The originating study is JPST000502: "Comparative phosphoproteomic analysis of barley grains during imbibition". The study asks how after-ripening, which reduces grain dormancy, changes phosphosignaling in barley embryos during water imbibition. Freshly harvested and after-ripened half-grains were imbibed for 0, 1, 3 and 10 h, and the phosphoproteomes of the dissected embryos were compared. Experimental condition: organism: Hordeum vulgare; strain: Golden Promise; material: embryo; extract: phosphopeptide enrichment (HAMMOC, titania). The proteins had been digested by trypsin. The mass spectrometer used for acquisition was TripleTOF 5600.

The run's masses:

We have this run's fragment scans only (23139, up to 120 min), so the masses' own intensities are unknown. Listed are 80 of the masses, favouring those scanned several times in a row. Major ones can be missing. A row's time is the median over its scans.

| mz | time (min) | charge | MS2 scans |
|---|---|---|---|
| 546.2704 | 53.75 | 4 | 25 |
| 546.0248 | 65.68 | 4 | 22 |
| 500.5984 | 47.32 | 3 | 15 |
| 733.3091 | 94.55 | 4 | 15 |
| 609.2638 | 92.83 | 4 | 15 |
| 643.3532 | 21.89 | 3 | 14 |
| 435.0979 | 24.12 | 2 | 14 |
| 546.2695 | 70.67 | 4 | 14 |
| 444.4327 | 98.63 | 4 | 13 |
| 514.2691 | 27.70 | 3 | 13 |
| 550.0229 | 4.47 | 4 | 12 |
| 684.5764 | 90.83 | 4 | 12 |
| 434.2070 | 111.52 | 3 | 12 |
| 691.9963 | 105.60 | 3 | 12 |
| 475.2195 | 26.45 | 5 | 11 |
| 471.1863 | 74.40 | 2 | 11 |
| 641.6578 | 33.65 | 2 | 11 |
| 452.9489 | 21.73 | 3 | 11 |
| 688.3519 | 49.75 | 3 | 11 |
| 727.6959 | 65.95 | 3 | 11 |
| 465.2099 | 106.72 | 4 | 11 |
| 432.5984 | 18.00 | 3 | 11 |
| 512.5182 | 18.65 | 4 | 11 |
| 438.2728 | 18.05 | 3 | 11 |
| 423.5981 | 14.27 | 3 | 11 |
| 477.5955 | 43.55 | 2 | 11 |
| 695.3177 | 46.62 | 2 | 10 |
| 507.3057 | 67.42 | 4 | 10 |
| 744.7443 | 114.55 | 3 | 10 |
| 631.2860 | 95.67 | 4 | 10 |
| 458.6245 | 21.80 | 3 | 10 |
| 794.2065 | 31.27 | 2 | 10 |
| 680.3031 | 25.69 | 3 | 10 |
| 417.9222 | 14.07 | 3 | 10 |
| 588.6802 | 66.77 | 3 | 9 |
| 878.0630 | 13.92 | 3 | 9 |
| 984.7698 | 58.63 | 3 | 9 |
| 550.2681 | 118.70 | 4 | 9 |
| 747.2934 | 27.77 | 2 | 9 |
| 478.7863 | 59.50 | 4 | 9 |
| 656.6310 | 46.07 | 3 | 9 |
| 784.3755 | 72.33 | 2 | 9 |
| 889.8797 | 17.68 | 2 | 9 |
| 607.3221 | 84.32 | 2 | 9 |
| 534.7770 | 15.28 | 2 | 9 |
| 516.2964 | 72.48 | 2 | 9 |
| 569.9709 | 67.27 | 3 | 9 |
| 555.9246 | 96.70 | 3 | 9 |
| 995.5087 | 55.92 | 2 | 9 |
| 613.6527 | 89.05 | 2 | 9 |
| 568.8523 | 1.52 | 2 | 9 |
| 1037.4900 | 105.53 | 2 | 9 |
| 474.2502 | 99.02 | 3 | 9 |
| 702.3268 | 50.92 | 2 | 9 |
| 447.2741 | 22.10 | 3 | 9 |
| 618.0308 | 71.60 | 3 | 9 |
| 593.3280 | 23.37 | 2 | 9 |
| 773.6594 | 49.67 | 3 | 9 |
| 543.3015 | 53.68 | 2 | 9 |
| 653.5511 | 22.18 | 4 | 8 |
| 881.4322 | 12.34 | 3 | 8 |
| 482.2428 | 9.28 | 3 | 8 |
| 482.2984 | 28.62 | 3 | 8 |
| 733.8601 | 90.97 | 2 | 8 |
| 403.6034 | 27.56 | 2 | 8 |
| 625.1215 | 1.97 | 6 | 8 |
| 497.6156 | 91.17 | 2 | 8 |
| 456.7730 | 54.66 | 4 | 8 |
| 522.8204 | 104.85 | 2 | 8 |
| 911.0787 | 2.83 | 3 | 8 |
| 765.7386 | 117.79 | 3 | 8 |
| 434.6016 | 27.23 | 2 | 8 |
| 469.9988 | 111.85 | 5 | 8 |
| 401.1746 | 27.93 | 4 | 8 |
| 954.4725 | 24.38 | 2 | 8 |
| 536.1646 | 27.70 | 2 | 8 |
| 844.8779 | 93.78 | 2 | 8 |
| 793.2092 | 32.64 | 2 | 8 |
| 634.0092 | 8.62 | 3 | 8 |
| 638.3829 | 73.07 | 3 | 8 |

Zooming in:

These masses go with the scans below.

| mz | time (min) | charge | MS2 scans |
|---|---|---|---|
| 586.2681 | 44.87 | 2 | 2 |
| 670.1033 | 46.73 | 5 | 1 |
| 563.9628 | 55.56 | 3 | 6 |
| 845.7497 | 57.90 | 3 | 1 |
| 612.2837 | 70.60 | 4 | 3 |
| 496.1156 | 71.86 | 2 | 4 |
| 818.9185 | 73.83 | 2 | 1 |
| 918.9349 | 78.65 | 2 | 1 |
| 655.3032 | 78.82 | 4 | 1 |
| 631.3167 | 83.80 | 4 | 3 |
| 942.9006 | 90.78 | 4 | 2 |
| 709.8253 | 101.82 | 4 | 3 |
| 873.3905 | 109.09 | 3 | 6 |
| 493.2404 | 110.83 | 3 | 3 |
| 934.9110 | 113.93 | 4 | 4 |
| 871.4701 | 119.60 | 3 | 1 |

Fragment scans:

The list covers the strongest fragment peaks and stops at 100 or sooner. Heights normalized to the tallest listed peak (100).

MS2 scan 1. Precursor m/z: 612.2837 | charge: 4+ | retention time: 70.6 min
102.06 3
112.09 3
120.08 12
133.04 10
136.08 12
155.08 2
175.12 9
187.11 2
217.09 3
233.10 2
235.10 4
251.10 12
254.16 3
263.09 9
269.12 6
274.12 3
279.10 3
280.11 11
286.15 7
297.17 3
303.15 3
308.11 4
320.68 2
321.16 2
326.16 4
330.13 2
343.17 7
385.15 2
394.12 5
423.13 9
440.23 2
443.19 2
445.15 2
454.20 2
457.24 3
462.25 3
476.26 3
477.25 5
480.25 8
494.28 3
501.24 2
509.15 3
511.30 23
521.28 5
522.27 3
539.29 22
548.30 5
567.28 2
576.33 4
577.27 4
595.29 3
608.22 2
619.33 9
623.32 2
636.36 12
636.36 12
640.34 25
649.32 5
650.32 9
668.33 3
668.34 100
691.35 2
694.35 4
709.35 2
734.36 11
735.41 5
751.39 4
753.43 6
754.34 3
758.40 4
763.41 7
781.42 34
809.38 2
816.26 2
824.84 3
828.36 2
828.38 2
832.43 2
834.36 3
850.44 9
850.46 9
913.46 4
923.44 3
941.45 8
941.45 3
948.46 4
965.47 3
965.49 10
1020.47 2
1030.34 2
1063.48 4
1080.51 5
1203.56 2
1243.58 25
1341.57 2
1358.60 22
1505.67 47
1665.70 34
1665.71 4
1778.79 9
Possible peptides:
- ERGPVEIC[Carbamidomethyl]FDYDDVDAAYRR (prob. 0.99)
Matched peaks:
175.12 y1
494.28 y3
636.36 y5
751.39 y6
850.46 y7
965.49 y8
1080.51 y9
1243.58 y10
1358.60 y11
1505.67 y12
1665.70 y13
1778.79 y14
286.15 b2
343.17 b3
440.23 b4
539.29 b5
668.34 b6
781.42 b7
941.45 b8
1203.56 b10
477.25 y3-NH3
548.30 y4-NH3
619.33 y5-NH3
734.36 y6-NH3
832.43 y7-H2O
948.46 y8-NH3
1063.48 y9-NH3
1341.57 y11-NH3
824.84 y13-NH3^2
269.12 b2-NH3
521.28 b5-H2O
522.27 b5-NH3
650.32 b6-H2O
326.16 b6-NH3^2
763.41 b7-H2O
923.44 b8-H2O
102.06 a1
511.30 a5
640.34 a6
753.43 a7
913.46 a8
155.08 int. GP
251.10 int. DY-CO
274.12 int. IC[Carbamidomethyl]
279.10 int. DY
280.11 int. C[Carbamidomethyl]F-CO
308.11 int. C[Carbamidomethyl]F
330.13 int. DDV
394.12 int. DYD
423.13 int. C[Carbamidomethyl]FD
462.25 int. AAYR
509.15 int. DYDD
112.09 imm R-NH3
120.08 imm F
133.04 imm C(cam)
136.08 imm Y

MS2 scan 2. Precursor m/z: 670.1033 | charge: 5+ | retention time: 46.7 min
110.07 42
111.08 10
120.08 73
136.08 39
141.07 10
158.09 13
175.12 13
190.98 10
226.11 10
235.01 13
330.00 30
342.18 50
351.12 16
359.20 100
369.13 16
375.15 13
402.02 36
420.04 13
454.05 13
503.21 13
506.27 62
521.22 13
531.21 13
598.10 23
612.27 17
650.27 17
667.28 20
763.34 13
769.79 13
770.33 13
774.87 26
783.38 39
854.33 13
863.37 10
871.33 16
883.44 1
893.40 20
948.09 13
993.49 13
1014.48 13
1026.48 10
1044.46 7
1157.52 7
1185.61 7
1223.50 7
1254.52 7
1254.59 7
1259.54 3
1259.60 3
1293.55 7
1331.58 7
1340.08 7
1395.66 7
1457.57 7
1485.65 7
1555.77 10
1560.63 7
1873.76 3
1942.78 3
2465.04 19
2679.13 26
Possible peptides:
- C[Carbamidomethyl]AHHNNHHDGLMNFIHRDEEVNYFPSR (prob. 0.90)
Matched peaks:
175.12 y1
359.20 y3
506.27 y4
783.38 y6
774.87 y12^2
369.13 b3
871.33 b7
375.15 b9^3
1293.55 b11
2465.04 b20
893.40 b22^3
158.09 y1-NH3
342.18 y3-NH3
993.49 y8-H2O
351.12 b3-H2O
1485.65 b24-H2O^2
503.21 int. HHNN
110.07 imm H
120.08 imm F
136.08 imm Y

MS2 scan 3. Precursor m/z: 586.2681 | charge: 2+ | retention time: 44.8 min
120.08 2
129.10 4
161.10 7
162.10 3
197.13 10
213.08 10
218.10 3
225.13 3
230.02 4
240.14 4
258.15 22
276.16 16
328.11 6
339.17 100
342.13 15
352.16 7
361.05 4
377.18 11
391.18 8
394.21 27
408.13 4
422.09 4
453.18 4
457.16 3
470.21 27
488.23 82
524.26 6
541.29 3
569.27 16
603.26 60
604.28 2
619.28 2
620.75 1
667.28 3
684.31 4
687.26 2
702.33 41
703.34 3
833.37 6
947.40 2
Possible peptides:
- [Gln->pyro-Glu]-QLNMVDPDEK (prob. 0.99)
Matched peaks:
276.16 y2
391.18 y3
488.23 y4
603.26 y5
702.33 y6
833.37 y7
947.40 y8
225.13 b2
339.17 b3
470.21 b4
569.27 b5
684.31 b6
258.15 y2-H2O
453.18 b4-NH3
667.28 b6-NH3
197.13 a2
328.11 int. DPD
342.13 int. PDE
457.16 int. DPDE

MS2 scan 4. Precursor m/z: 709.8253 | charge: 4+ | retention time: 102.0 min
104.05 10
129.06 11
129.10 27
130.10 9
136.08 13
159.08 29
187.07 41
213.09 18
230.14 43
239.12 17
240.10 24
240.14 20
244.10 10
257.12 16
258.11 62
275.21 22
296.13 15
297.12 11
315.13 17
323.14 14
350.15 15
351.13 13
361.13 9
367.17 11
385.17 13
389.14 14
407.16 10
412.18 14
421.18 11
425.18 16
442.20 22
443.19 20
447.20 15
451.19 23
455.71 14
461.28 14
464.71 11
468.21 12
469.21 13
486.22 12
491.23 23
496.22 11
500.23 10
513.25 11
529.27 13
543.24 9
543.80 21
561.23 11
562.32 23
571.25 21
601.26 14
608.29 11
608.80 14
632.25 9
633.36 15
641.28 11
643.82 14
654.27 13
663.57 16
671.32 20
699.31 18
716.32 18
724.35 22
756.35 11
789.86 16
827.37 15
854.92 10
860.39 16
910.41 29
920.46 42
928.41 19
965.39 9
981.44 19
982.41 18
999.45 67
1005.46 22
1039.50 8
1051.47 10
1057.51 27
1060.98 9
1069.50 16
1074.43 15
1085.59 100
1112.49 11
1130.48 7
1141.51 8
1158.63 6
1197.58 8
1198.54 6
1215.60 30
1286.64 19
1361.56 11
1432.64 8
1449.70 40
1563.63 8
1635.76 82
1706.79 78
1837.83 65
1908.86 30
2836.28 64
Possible peptides:
- DAAGQQQQTAMAGEYAGTHGTEATGEKK (prob. 0.99)
Matched peaks:
275.21 y2
562.32 y5
633.36 y6
920.46 y9
529.27 y10^2
1215.60 y12
1286.64 y13
643.82 y13^2
1449.70 y14
789.86 y15^2
1635.76 y16
1706.79 y17
1837.83 y18
1908.86 y19
1005.46 y20^2
1069.50 y21^2
860.39 y25^3
187.07 b2
258.11 b3
315.13 b4
443.19 b5
571.25 b6
699.31 b7
827.37 b8
928.41 b9
999.45 b10
1130.48 b11
129.10 y1-H2O
1039.50 y10-H2O
1197.58 y12-H2O
1432.64 y14-NH3
1060.98 y21-NH3^2
240.10 b3-H2O
297.12 b4-H2O
425.18 b5-H2O
910.41 b9-H2O
981.44 b10-H2O
982.41 b10-NH3
1112.49 b11-H2O
2836.28 p
129.06 int. AG
239.12 int. TH
257.12 int. QQ
296.13 int. GTH
367.17 int. AGTH
442.20 int. GQQQ
104.05 imm M
136.08 imm Y

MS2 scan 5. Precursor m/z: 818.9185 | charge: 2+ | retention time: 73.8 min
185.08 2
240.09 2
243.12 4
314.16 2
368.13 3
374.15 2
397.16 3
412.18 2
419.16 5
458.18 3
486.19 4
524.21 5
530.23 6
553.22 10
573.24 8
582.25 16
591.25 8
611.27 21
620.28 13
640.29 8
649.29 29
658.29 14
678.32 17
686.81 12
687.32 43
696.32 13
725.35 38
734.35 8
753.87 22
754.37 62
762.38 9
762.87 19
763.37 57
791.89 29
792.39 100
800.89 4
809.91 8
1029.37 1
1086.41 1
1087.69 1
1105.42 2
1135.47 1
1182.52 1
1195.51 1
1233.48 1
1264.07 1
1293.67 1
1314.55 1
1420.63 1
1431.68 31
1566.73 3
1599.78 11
Possible peptides: none found

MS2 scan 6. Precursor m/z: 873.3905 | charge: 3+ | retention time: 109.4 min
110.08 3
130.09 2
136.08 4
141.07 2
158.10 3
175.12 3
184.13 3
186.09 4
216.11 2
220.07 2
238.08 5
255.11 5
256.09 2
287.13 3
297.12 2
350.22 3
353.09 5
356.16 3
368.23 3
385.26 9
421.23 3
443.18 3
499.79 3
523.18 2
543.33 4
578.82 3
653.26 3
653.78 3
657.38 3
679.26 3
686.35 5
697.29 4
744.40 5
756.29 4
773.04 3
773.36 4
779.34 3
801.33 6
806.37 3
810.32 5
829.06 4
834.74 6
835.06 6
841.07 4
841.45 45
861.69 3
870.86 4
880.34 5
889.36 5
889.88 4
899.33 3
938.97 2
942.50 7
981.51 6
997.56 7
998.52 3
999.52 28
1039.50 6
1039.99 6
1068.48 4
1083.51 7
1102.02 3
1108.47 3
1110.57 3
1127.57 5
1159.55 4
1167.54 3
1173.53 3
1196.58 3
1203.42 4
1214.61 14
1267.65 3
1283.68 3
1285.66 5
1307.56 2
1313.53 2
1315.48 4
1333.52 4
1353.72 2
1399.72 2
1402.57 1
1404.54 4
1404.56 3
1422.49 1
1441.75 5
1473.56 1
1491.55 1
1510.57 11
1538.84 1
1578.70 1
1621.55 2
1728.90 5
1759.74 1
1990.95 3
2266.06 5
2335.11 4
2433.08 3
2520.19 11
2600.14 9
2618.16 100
Possible peptides:
- RNAS[Phospho]TSSDM[Oxidation]SSLASQGTPSNSAPLR (prob. 0.45)
- RNASTS[Phospho]SDM[Oxidation]SSLASQGTPSNSAPLR (prob. 0.20)
- RNAST[Phospho]SSDM[Oxidation]SSLASQGTPSNSAPLR (prob. 0.15)
- RNASTSS[Phospho]DM[Oxidation]SSLASQGTPSNSAPLR (prob. 0.10)
The fragments leave the site open.
Matched peaks, taking the likeliest candidate:
175.12 y1
385.26 y3
543.33 y5
657.38 y6
744.40 y7
841.45 y8
421.23 y8^2
942.50 y9
999.52 y10
1127.57 y11
1214.61 y12
1285.66 y13
136.08 b2^2
899.33 b8
1333.52 b12
1404.54 b13
810.32 b15^2
889.36 b17^2
368.23 y3-NH3
981.51 y10-H2O
1110.57 y11-NH3
1196.58 y12-H2O
1267.65 y13-H2O
679.26 b6-H2O
1203.42 b11-NH3
1315.48 b12-H2O
653.78 b13-H3PO4^2
1473.56 b14-H2O
801.33 b15-H2O^2
1578.70 b16-H3PO4
880.34 b17-H2O^2
1068.48 b22-H3PO4^2
1108.47 b22-H2O^2
1173.53 b24-H3PO4^2
2618.16 p
287.13 int. ASQ
353.09 int. NAS[Phospho]

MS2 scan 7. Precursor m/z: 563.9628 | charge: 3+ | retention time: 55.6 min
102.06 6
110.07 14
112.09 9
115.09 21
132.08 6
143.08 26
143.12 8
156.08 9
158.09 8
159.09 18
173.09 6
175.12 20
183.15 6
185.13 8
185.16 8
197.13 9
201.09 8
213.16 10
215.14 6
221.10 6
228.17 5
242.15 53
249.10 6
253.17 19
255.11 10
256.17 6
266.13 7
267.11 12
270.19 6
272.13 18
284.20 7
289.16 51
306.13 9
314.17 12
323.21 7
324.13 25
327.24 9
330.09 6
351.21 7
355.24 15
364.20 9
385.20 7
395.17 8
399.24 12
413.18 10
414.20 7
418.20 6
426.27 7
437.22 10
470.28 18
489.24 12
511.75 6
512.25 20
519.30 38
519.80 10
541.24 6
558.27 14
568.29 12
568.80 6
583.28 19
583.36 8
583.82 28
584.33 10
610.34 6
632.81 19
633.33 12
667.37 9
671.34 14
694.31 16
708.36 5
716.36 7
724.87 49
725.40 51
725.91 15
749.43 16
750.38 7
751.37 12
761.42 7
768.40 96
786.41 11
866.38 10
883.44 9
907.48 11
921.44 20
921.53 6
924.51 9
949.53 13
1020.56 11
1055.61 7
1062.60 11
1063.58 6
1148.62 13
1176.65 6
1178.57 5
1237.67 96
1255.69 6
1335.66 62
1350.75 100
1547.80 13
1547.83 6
Possible peptides:
- AAVLAELRPLS[Phospho]AENR (prob. 0.99)
Matched peaks:
175.12 y1
289.16 y2
418.20 y3
489.24 y4
866.38 y7
511.75 y8^2
568.29 y9^2
632.81 y10^2
1335.66 y11
724.87 y12^2
1547.80 y13
143.08 b2
242.15 b3
355.24 b4
426.27 b5
158.09 y1-NH3
272.13 y2-NH3
558.27 y5-H3PO4
671.34 y6-H3PO4
768.40 y7-H3PO4
924.51 y8-H3PO4
519.30 y9-H3PO4^2
583.82 y10-H3PO4^2
1237.67 y11-H3PO4
1350.75 y12-H3PO4
716.36 y12-NH3^2
115.09 a2
327.24 a4
173.09 int. AE-CO
185.13 int. LA
201.09 int. AE
213.16 int. VL
270.19 int. LR
284.20 int. AVL
314.17 int. LAE
399.24 int. ELR
470.28 int. AELR
112.09 imm R-NH3

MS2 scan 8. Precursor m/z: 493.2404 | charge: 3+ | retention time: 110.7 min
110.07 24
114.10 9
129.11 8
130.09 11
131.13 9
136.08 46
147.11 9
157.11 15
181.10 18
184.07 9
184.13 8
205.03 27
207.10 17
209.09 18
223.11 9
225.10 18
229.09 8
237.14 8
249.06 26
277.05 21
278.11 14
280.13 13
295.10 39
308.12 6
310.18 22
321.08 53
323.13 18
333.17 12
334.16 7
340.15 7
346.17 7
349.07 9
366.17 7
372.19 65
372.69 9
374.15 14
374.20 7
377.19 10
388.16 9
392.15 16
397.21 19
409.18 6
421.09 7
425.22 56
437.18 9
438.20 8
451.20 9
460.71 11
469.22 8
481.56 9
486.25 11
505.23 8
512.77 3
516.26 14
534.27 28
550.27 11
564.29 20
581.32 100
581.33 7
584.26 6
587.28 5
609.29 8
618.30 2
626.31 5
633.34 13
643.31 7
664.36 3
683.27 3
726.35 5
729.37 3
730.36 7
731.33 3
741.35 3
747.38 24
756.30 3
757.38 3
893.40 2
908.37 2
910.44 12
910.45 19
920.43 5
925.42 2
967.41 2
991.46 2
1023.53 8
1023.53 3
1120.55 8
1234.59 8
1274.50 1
Possible peptides:
- EPNNLYNVHSYK (prob. 0.99)
Matched peaks:
147.11 y1
310.18 y2
397.21 y3
534.27 y4
633.34 y5
747.38 y6
374.20 y6^2
910.44 y7
1023.53 y8
626.31 y10^2
731.33 b6
130.09 y1-NH3
516.26 y4-H2O
729.37 y6-H2O
730.36 y6-NH3
893.40 y7-NH3
1120.55 y9-NH3
1234.59 y10-NH3
209.09 b2-H2O
323.13 b3-H2O
437.18 b4-H2O
550.27 b5-H2O
388.16 int. HSY
110.07 imm H
136.08 imm Y

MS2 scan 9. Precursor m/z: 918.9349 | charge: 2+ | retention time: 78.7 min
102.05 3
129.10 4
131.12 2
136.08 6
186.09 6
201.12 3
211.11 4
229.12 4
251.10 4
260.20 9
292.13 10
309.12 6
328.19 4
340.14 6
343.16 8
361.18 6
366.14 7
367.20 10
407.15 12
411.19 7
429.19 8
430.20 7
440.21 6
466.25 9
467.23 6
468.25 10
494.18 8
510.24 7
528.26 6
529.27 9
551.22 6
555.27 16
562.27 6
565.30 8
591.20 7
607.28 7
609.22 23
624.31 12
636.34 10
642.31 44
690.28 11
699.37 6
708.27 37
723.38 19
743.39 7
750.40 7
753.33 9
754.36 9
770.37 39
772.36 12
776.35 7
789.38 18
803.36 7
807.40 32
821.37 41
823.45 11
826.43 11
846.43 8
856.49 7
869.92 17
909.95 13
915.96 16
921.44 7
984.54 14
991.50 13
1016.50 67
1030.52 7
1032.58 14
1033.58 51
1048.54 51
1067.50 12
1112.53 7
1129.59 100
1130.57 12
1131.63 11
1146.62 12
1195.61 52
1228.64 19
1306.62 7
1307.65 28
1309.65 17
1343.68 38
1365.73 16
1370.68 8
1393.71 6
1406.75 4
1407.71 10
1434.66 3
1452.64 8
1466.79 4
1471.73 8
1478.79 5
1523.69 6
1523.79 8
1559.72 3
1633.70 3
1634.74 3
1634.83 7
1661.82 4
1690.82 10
Possible peptides:
- SDYQDVLVFQSSTYGK (prob. 0.99)
Matched peaks:
367.20 y3
468.25 y4
555.27 y5
642.31 y6
770.37 y7
1016.50 y9
1129.59 y10
565.30 y10^2
1228.64 y11
1343.68 y12
1471.73 y13
1634.83 y14
366.14 b3
494.18 b4
609.22 b5
708.27 b6
821.37 b7
1067.50 b9
129.10 y1-H2O
624.31 y6-H2O
753.33 y7-NH3
591.20 b5-H2O
690.28 b6-H2O
803.36 b7-H2O
1452.64 b13-H2O
909.95 p-H2O^2
343.16 int. QDV
136.08 imm Y
Likely interfering peptide: GQQGTGLFGALGNM[Oxidation]TGAIK, 2+, precursor 918.97. Ions: y2 260.20, y6 636.34, y8 807.40, b11 1030.52, y12 1195.61, y14 1365.73, y16 1523.79, b18 1690.82

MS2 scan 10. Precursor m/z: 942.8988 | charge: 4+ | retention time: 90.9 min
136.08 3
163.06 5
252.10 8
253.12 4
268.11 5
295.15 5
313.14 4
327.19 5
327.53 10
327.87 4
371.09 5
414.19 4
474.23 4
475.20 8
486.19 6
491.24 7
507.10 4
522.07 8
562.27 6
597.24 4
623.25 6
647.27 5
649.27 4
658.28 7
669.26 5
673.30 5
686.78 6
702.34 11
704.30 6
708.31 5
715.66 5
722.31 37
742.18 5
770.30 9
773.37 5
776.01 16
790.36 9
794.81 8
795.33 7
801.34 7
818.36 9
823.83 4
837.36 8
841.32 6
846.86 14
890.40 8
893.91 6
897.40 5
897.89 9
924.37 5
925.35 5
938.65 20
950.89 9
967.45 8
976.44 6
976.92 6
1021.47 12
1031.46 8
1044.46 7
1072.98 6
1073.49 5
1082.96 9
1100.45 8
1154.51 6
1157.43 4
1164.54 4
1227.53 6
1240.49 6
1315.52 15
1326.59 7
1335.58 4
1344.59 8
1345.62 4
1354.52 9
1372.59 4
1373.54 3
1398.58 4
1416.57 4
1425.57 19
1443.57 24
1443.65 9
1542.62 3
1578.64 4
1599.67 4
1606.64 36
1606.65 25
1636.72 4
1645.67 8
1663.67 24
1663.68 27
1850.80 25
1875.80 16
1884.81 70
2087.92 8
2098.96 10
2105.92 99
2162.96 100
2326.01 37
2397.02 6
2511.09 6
Possible peptides:
- DNQQHM[Oxidation]ATGTGTGGAYGPGTGTGGAYGQQGHAGM[Oxidation]AGTGEK (prob. 0.90)
Matched peaks:
491.24 y5
837.36 y9
1031.46 y11
1344.59 y14
818.36 y17^2
846.86 y18^2
897.40 y19^2
1850.80 y20
976.44 y21^2
2105.92 y23
2162.96 y24
2326.01 y25
776.01 y25^3
2397.02 y26
1227.53 y27^2
2511.09 y28
890.40 y30^3
486.19 b4
623.25 b5
770.30 b6
841.32 b7
1100.45 b10
1315.52 b13
658.28 b13^2
686.78 b14^2
1443.57 b15
722.31 b15^2
1606.65 b16
1663.68 b17
474.23 y5-NH3
702.34 y8-CH4SO
773.37 y9-CH4SO
967.45 y11-CH4SO
1326.59 y14-H2O
1443.65 y15-CH4SO
2087.92 y23-H2O
1044.46 y23-H2O^2
2098.96 y24-CH4SO
1072.98 y24-H2O^2
1154.51 y25-H2O^2
924.37 b8-H2O
925.35 b8-NH3
1240.49 b12-H2O
649.27 b13-H2O^2
1354.52 b14-H2O
1425.57 b15-H2O
794.81 b16-H2O^2
795.33 b16-NH3^2
1599.67 b17-CH4SO
1645.67 b17-H2O
823.83 b17-NH3^2
950.89 b20-H2O^2
938.65 p-NH3^4
1884.81 p^2

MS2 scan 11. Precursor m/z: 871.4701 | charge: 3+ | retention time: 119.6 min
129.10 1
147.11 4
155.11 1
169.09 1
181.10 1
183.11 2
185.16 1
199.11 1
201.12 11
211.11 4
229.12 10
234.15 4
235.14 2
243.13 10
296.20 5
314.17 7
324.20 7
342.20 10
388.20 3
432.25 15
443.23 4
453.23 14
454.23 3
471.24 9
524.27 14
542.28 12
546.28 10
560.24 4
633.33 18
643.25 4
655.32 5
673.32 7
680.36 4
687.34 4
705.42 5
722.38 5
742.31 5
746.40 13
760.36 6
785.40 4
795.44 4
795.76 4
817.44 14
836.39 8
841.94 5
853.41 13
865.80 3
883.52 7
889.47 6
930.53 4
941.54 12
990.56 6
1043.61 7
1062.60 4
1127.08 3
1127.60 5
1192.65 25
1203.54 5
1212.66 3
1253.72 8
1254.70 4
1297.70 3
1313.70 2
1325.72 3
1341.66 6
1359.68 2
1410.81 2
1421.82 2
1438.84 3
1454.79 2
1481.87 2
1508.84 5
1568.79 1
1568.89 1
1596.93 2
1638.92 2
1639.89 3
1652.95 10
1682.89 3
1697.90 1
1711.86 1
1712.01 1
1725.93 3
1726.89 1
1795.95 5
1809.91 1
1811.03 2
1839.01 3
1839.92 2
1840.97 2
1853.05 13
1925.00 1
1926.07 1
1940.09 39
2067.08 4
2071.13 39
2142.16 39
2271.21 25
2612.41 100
Possible peptides:
- EVIEAMSSINERPIILALSNPTSK (prob. 0.99)
Matched peaks:
147.11 y1
234.15 y2
432.25 y4
546.28 y5
633.33 y6
746.40 y7
817.44 y8
930.53 y9
1043.61 y10
705.42 y13^2
1652.95 y15
883.52 y16^2
1853.05 y17
1940.09 y18
2071.13 y19
2142.16 y20
2271.21 y21
1192.65 y22^2
795.44 y22^3
229.12 b2
342.20 b3
471.24 b4
542.28 b5
673.32 b6
760.36 b7
1203.54 b11
1359.68 b12
785.40 b14^2
1682.89 b15
841.94 b15^2
1795.95 b16
990.56 b18^2
2067.08 b19
129.10 y1-H2O
1127.08 y21-H2O^2
1127.60 y21-NH3^2
211.11 b2-H2O
453.23 b4-H2O
524.27 b5-H2O
655.32 b6-H2O
1341.66 b12-H2O
889.47 b16-H2O^2
201.12 a2
865.80 p-NH3^3
2612.41 p
181.10 int. PT-H2O
199.11 int. PT
243.13 int. IE
314.17 int. IEA

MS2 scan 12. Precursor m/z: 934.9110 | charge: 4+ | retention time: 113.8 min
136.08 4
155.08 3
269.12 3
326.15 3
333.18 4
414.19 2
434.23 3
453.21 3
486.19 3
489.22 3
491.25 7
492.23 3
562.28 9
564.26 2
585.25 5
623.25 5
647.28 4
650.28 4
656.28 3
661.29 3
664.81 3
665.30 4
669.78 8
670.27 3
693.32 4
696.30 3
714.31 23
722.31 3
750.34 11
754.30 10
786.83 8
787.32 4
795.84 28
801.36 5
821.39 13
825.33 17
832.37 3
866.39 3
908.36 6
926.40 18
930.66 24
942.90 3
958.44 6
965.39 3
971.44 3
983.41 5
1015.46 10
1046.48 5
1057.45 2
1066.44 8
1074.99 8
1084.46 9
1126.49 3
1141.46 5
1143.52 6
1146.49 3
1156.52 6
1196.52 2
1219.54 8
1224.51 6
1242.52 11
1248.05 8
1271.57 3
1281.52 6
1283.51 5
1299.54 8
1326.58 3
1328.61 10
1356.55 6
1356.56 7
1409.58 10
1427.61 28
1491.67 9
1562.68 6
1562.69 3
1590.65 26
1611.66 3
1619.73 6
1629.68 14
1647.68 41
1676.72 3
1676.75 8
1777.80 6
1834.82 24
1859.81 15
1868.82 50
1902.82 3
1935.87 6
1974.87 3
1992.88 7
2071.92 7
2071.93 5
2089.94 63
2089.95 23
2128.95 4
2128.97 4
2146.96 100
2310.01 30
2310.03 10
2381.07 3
Relative to scan 10, the neutral mass is about 31.95 Da lighter. Shared peaks include that scan's b4, b5 and y5.
Possible peptides:
- DNQQHMATGTGTGGAYGPGTGTGGAYGQQGHAGMAGTGEK (prob. 0.99)
Matched peaks:
333.18 y3
434.23 y4
491.25 y5
562.28 y6
693.32 y7
750.34 y8
821.39 y9
958.44 y10
1015.46 y11
1143.52 y12
1271.57 y13
1328.61 y14
664.81 y14^2
1491.67 y15
1562.69 y16
1619.73 y17
1676.75 y18
1777.80 y19
1834.82 y20
1935.87 y21
1992.88 y22
2089.94 y23
2146.96 y24
2310.01 y25
2381.07 y26
1219.54 y27^2
1248.05 y28^2
832.37 y28^3
971.44 y33^3
486.19 b4
623.25 b5
754.30 b6
825.33 b7
926.40 b8
983.41 b9
1084.46 b10
1141.46 b11
1242.52 b12
1299.54 b13
650.28 b13^2
1356.56 b14
1427.61 b15
714.31 b15^2
1590.65 b16
795.84 b16^2
1647.68 b17
1902.82 b20
1126.49 y12-NH3
656.28 y14-NH3^2
801.36 y17-H2O^2
1974.87 y22-H2O
2071.92 y23-H2O
2128.95 y24-H2O
1146.49 y25-H2O^2
908.36 b8-H2O
965.39 b9-H2O
1066.44 b10-H2O
1224.51 b12-H2O
1281.52 b13-H2O
669.78 b14-H2O^2
670.27 b14-NH3^2
1409.58 b15-H2O
786.83 b16-H2O^2
787.32 b16-NH3^2
1629.68 b17-H2O
942.90 b20-H2O^2
930.66 p-NH3^4
1868.82 p^2
155.08 int. GP
136.08 imm Y

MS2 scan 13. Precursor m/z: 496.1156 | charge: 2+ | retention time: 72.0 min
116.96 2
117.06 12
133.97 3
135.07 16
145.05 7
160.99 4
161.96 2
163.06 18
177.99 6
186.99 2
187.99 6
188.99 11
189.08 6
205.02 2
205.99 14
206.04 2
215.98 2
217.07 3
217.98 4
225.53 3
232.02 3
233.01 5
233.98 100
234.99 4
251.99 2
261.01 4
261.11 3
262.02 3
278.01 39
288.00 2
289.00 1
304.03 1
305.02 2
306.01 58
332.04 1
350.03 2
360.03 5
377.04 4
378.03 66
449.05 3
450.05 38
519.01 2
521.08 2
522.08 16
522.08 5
Possible peptides: unidentified

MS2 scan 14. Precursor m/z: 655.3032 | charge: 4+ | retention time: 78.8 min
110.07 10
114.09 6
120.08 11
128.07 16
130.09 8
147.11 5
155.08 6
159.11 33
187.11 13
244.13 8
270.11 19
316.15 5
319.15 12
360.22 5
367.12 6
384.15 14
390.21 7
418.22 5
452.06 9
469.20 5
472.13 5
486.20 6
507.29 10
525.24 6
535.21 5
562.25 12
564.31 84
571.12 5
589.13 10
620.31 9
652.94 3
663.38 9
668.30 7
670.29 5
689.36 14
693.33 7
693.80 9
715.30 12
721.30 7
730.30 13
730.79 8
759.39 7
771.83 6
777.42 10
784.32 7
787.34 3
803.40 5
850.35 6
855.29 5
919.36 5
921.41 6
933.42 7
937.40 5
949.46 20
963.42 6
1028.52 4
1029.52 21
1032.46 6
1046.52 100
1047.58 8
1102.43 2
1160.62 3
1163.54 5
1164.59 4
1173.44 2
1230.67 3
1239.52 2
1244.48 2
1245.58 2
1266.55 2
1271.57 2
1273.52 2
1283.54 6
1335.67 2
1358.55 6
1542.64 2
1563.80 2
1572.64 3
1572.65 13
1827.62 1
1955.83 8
Possible peptides:
- SVEM[Oxidation]HHES[Phospho]LLEALPGDNVGFNVK (prob. 0.98)
Matched peaks:
147.11 y1
360.22 y3
507.29 y4
564.31 y5
663.38 y6
777.42 y7
949.46 y9
1046.52 y10
1230.67 y12
187.11 b2
316.15 b3
730.30 b12^2
1572.65 b13
921.41 b16^2
1955.83 b17
1028.52 y10-H2O
1029.52 y10-NH3
721.30 b12-H2O^2
159.11 a2
155.08 int. PG
270.11 int. PGD
110.07 imm H
120.08 imm F

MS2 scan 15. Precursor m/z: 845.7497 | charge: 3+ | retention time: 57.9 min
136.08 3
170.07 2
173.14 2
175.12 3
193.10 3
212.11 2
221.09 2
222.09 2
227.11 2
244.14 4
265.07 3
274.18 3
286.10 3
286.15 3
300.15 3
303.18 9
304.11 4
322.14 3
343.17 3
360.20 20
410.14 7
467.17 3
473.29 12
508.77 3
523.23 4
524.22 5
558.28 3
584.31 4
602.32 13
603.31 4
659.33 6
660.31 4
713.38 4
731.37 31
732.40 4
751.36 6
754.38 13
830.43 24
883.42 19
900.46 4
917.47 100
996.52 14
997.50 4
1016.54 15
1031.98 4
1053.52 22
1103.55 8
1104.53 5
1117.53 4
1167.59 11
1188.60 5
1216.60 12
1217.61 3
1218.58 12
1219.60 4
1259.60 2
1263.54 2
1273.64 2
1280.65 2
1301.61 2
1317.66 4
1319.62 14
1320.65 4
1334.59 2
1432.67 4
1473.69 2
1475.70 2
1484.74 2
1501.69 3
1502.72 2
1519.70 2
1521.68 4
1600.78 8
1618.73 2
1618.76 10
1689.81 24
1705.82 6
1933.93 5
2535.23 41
Possible peptides:
- LSRPNADELGYTDSVSVEEIGGAR (prob. 0.99)
Matched peaks:
175.12 y1
303.18 y3
360.20 y4
473.29 y5
602.32 y6
731.37 y7
830.43 y8
917.47 y9
1016.54 y10
508.77 y10^2
1103.55 y11
1218.58 y12
1319.62 y13
754.38 b7
883.42 b8
996.52 b9
1053.52 b10
1216.60 b11
1317.66 b12
659.33 b12^2
1432.67 b13
1519.70 b14
1618.76 b15
1705.82 b16
1933.93 b18
1031.98 b19^2
286.15 y3-NH3
343.17 y4-NH3
584.31 y6-H2O
900.46 y9-NH3
1301.61 y13-H2O
1501.69 b14-H2O
751.36 b14-H2O^2
1600.78 b15-H2O
1188.60 a11
2535.23 p
286.10 int. TDS-H2O
300.15 int. ELG
304.11 int. TDS
136.08 imm Y

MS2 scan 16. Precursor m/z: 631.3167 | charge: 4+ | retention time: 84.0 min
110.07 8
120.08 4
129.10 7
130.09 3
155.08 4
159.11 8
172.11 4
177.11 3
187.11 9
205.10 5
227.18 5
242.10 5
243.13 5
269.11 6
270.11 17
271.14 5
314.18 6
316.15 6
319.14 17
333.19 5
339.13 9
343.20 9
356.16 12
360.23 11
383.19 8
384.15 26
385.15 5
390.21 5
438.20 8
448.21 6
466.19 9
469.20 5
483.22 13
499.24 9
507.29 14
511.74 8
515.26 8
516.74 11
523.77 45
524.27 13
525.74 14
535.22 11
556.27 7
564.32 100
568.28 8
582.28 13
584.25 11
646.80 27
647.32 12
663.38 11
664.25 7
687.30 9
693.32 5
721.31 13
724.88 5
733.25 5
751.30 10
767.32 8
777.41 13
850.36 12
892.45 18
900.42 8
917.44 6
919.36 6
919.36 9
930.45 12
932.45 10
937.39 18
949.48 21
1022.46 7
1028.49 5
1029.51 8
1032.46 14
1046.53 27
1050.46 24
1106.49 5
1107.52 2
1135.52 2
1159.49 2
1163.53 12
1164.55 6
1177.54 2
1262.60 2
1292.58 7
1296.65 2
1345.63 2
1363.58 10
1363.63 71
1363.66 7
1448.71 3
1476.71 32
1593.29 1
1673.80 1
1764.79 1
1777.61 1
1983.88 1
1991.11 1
Compared with scan 14, the neutral mass is about 95.95 Da lighter. Recurring here: scan 14's b3, y3, y4, y5, y6, y7, y9 and y10. Moved by the same mass: that scan's b13 to 1476.71.
Possible peptides:
- SVEMHHESLLEALPGDNVGFNVK (prob. 0.99)
Matched peaks:
360.23 y3
507.29 y4
564.32 y5
663.38 y6
777.41 y7
892.45 y8
949.48 y9
1046.53 y10
523.77 y10^2
187.11 b2
316.15 b3
584.25 b5
721.31 b6
850.36 b7
937.39 b8
469.20 b8^2
1050.46 b9
525.74 b9^2
1163.53 b10
582.28 b10^2
1292.58 b11
646.80 b11^2
1363.63 b12
1476.71 b13
930.45 b17^2
343.20 y3-NH3
932.45 y9-NH3
1029.51 y10-NH3
515.26 y10-NH3^2
919.36 b8-H2O
1032.46 b9-H2O
516.74 b9-H2O^2
1345.63 b12-H2O
159.11 a2
693.32 a6
155.08 int. PG
227.18 int. LL
270.11 int. PGD
319.14 int. GFN
384.15 int. PGDN
483.22 int. PGDNV
110.07 imm H
120.08 imm F

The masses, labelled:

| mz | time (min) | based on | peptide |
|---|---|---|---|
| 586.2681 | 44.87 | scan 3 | [Gln->pyro-Glu]-QLNMVDPDEK |
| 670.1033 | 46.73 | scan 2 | C[Carbamidomethyl]AHHNNHHDGLMNFIHRDEEVNYFPSR |
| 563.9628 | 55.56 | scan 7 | AAVLAELRPLS[Phospho]AENR |
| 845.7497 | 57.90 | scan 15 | LSRPNADELGYTDSVSVEEIGGAR |
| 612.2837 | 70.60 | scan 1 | ERGPVEIC[Carbamidomethyl]FDYDDVDAAYRR |
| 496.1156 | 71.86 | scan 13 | unknown |
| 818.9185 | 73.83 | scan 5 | unknown |
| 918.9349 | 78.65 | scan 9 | SDYQDVLVFQSSTYGK |
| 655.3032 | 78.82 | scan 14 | SVEM[Oxidation]HHES[Phospho]LLEALPGDNVGFNVK |
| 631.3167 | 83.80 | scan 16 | SVEMHHESLLEALPGDNVGFNVK |
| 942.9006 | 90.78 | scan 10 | DNQQHM[Oxidation]ATGTGTGGAYGPGTGTGGAYGQQGHAGM[Oxidation]AGTGEK |
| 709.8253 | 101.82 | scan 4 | DAAGQQQQTAMAGEYAGTHGTEATGEKK |
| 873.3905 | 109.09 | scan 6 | RNAS[Phospho]TSSDM[Oxidation]SSLASQGTPSNSAPLR (site uncertain) |
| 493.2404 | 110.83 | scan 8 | EPNNLYNVHSYK |
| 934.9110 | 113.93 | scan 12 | DNQQHMATGTGTGGAYGPGTGTGGAYGQQGHAGMAGTGEK |
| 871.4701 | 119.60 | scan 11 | EVIEAMSSINERPIILALSNPTSK |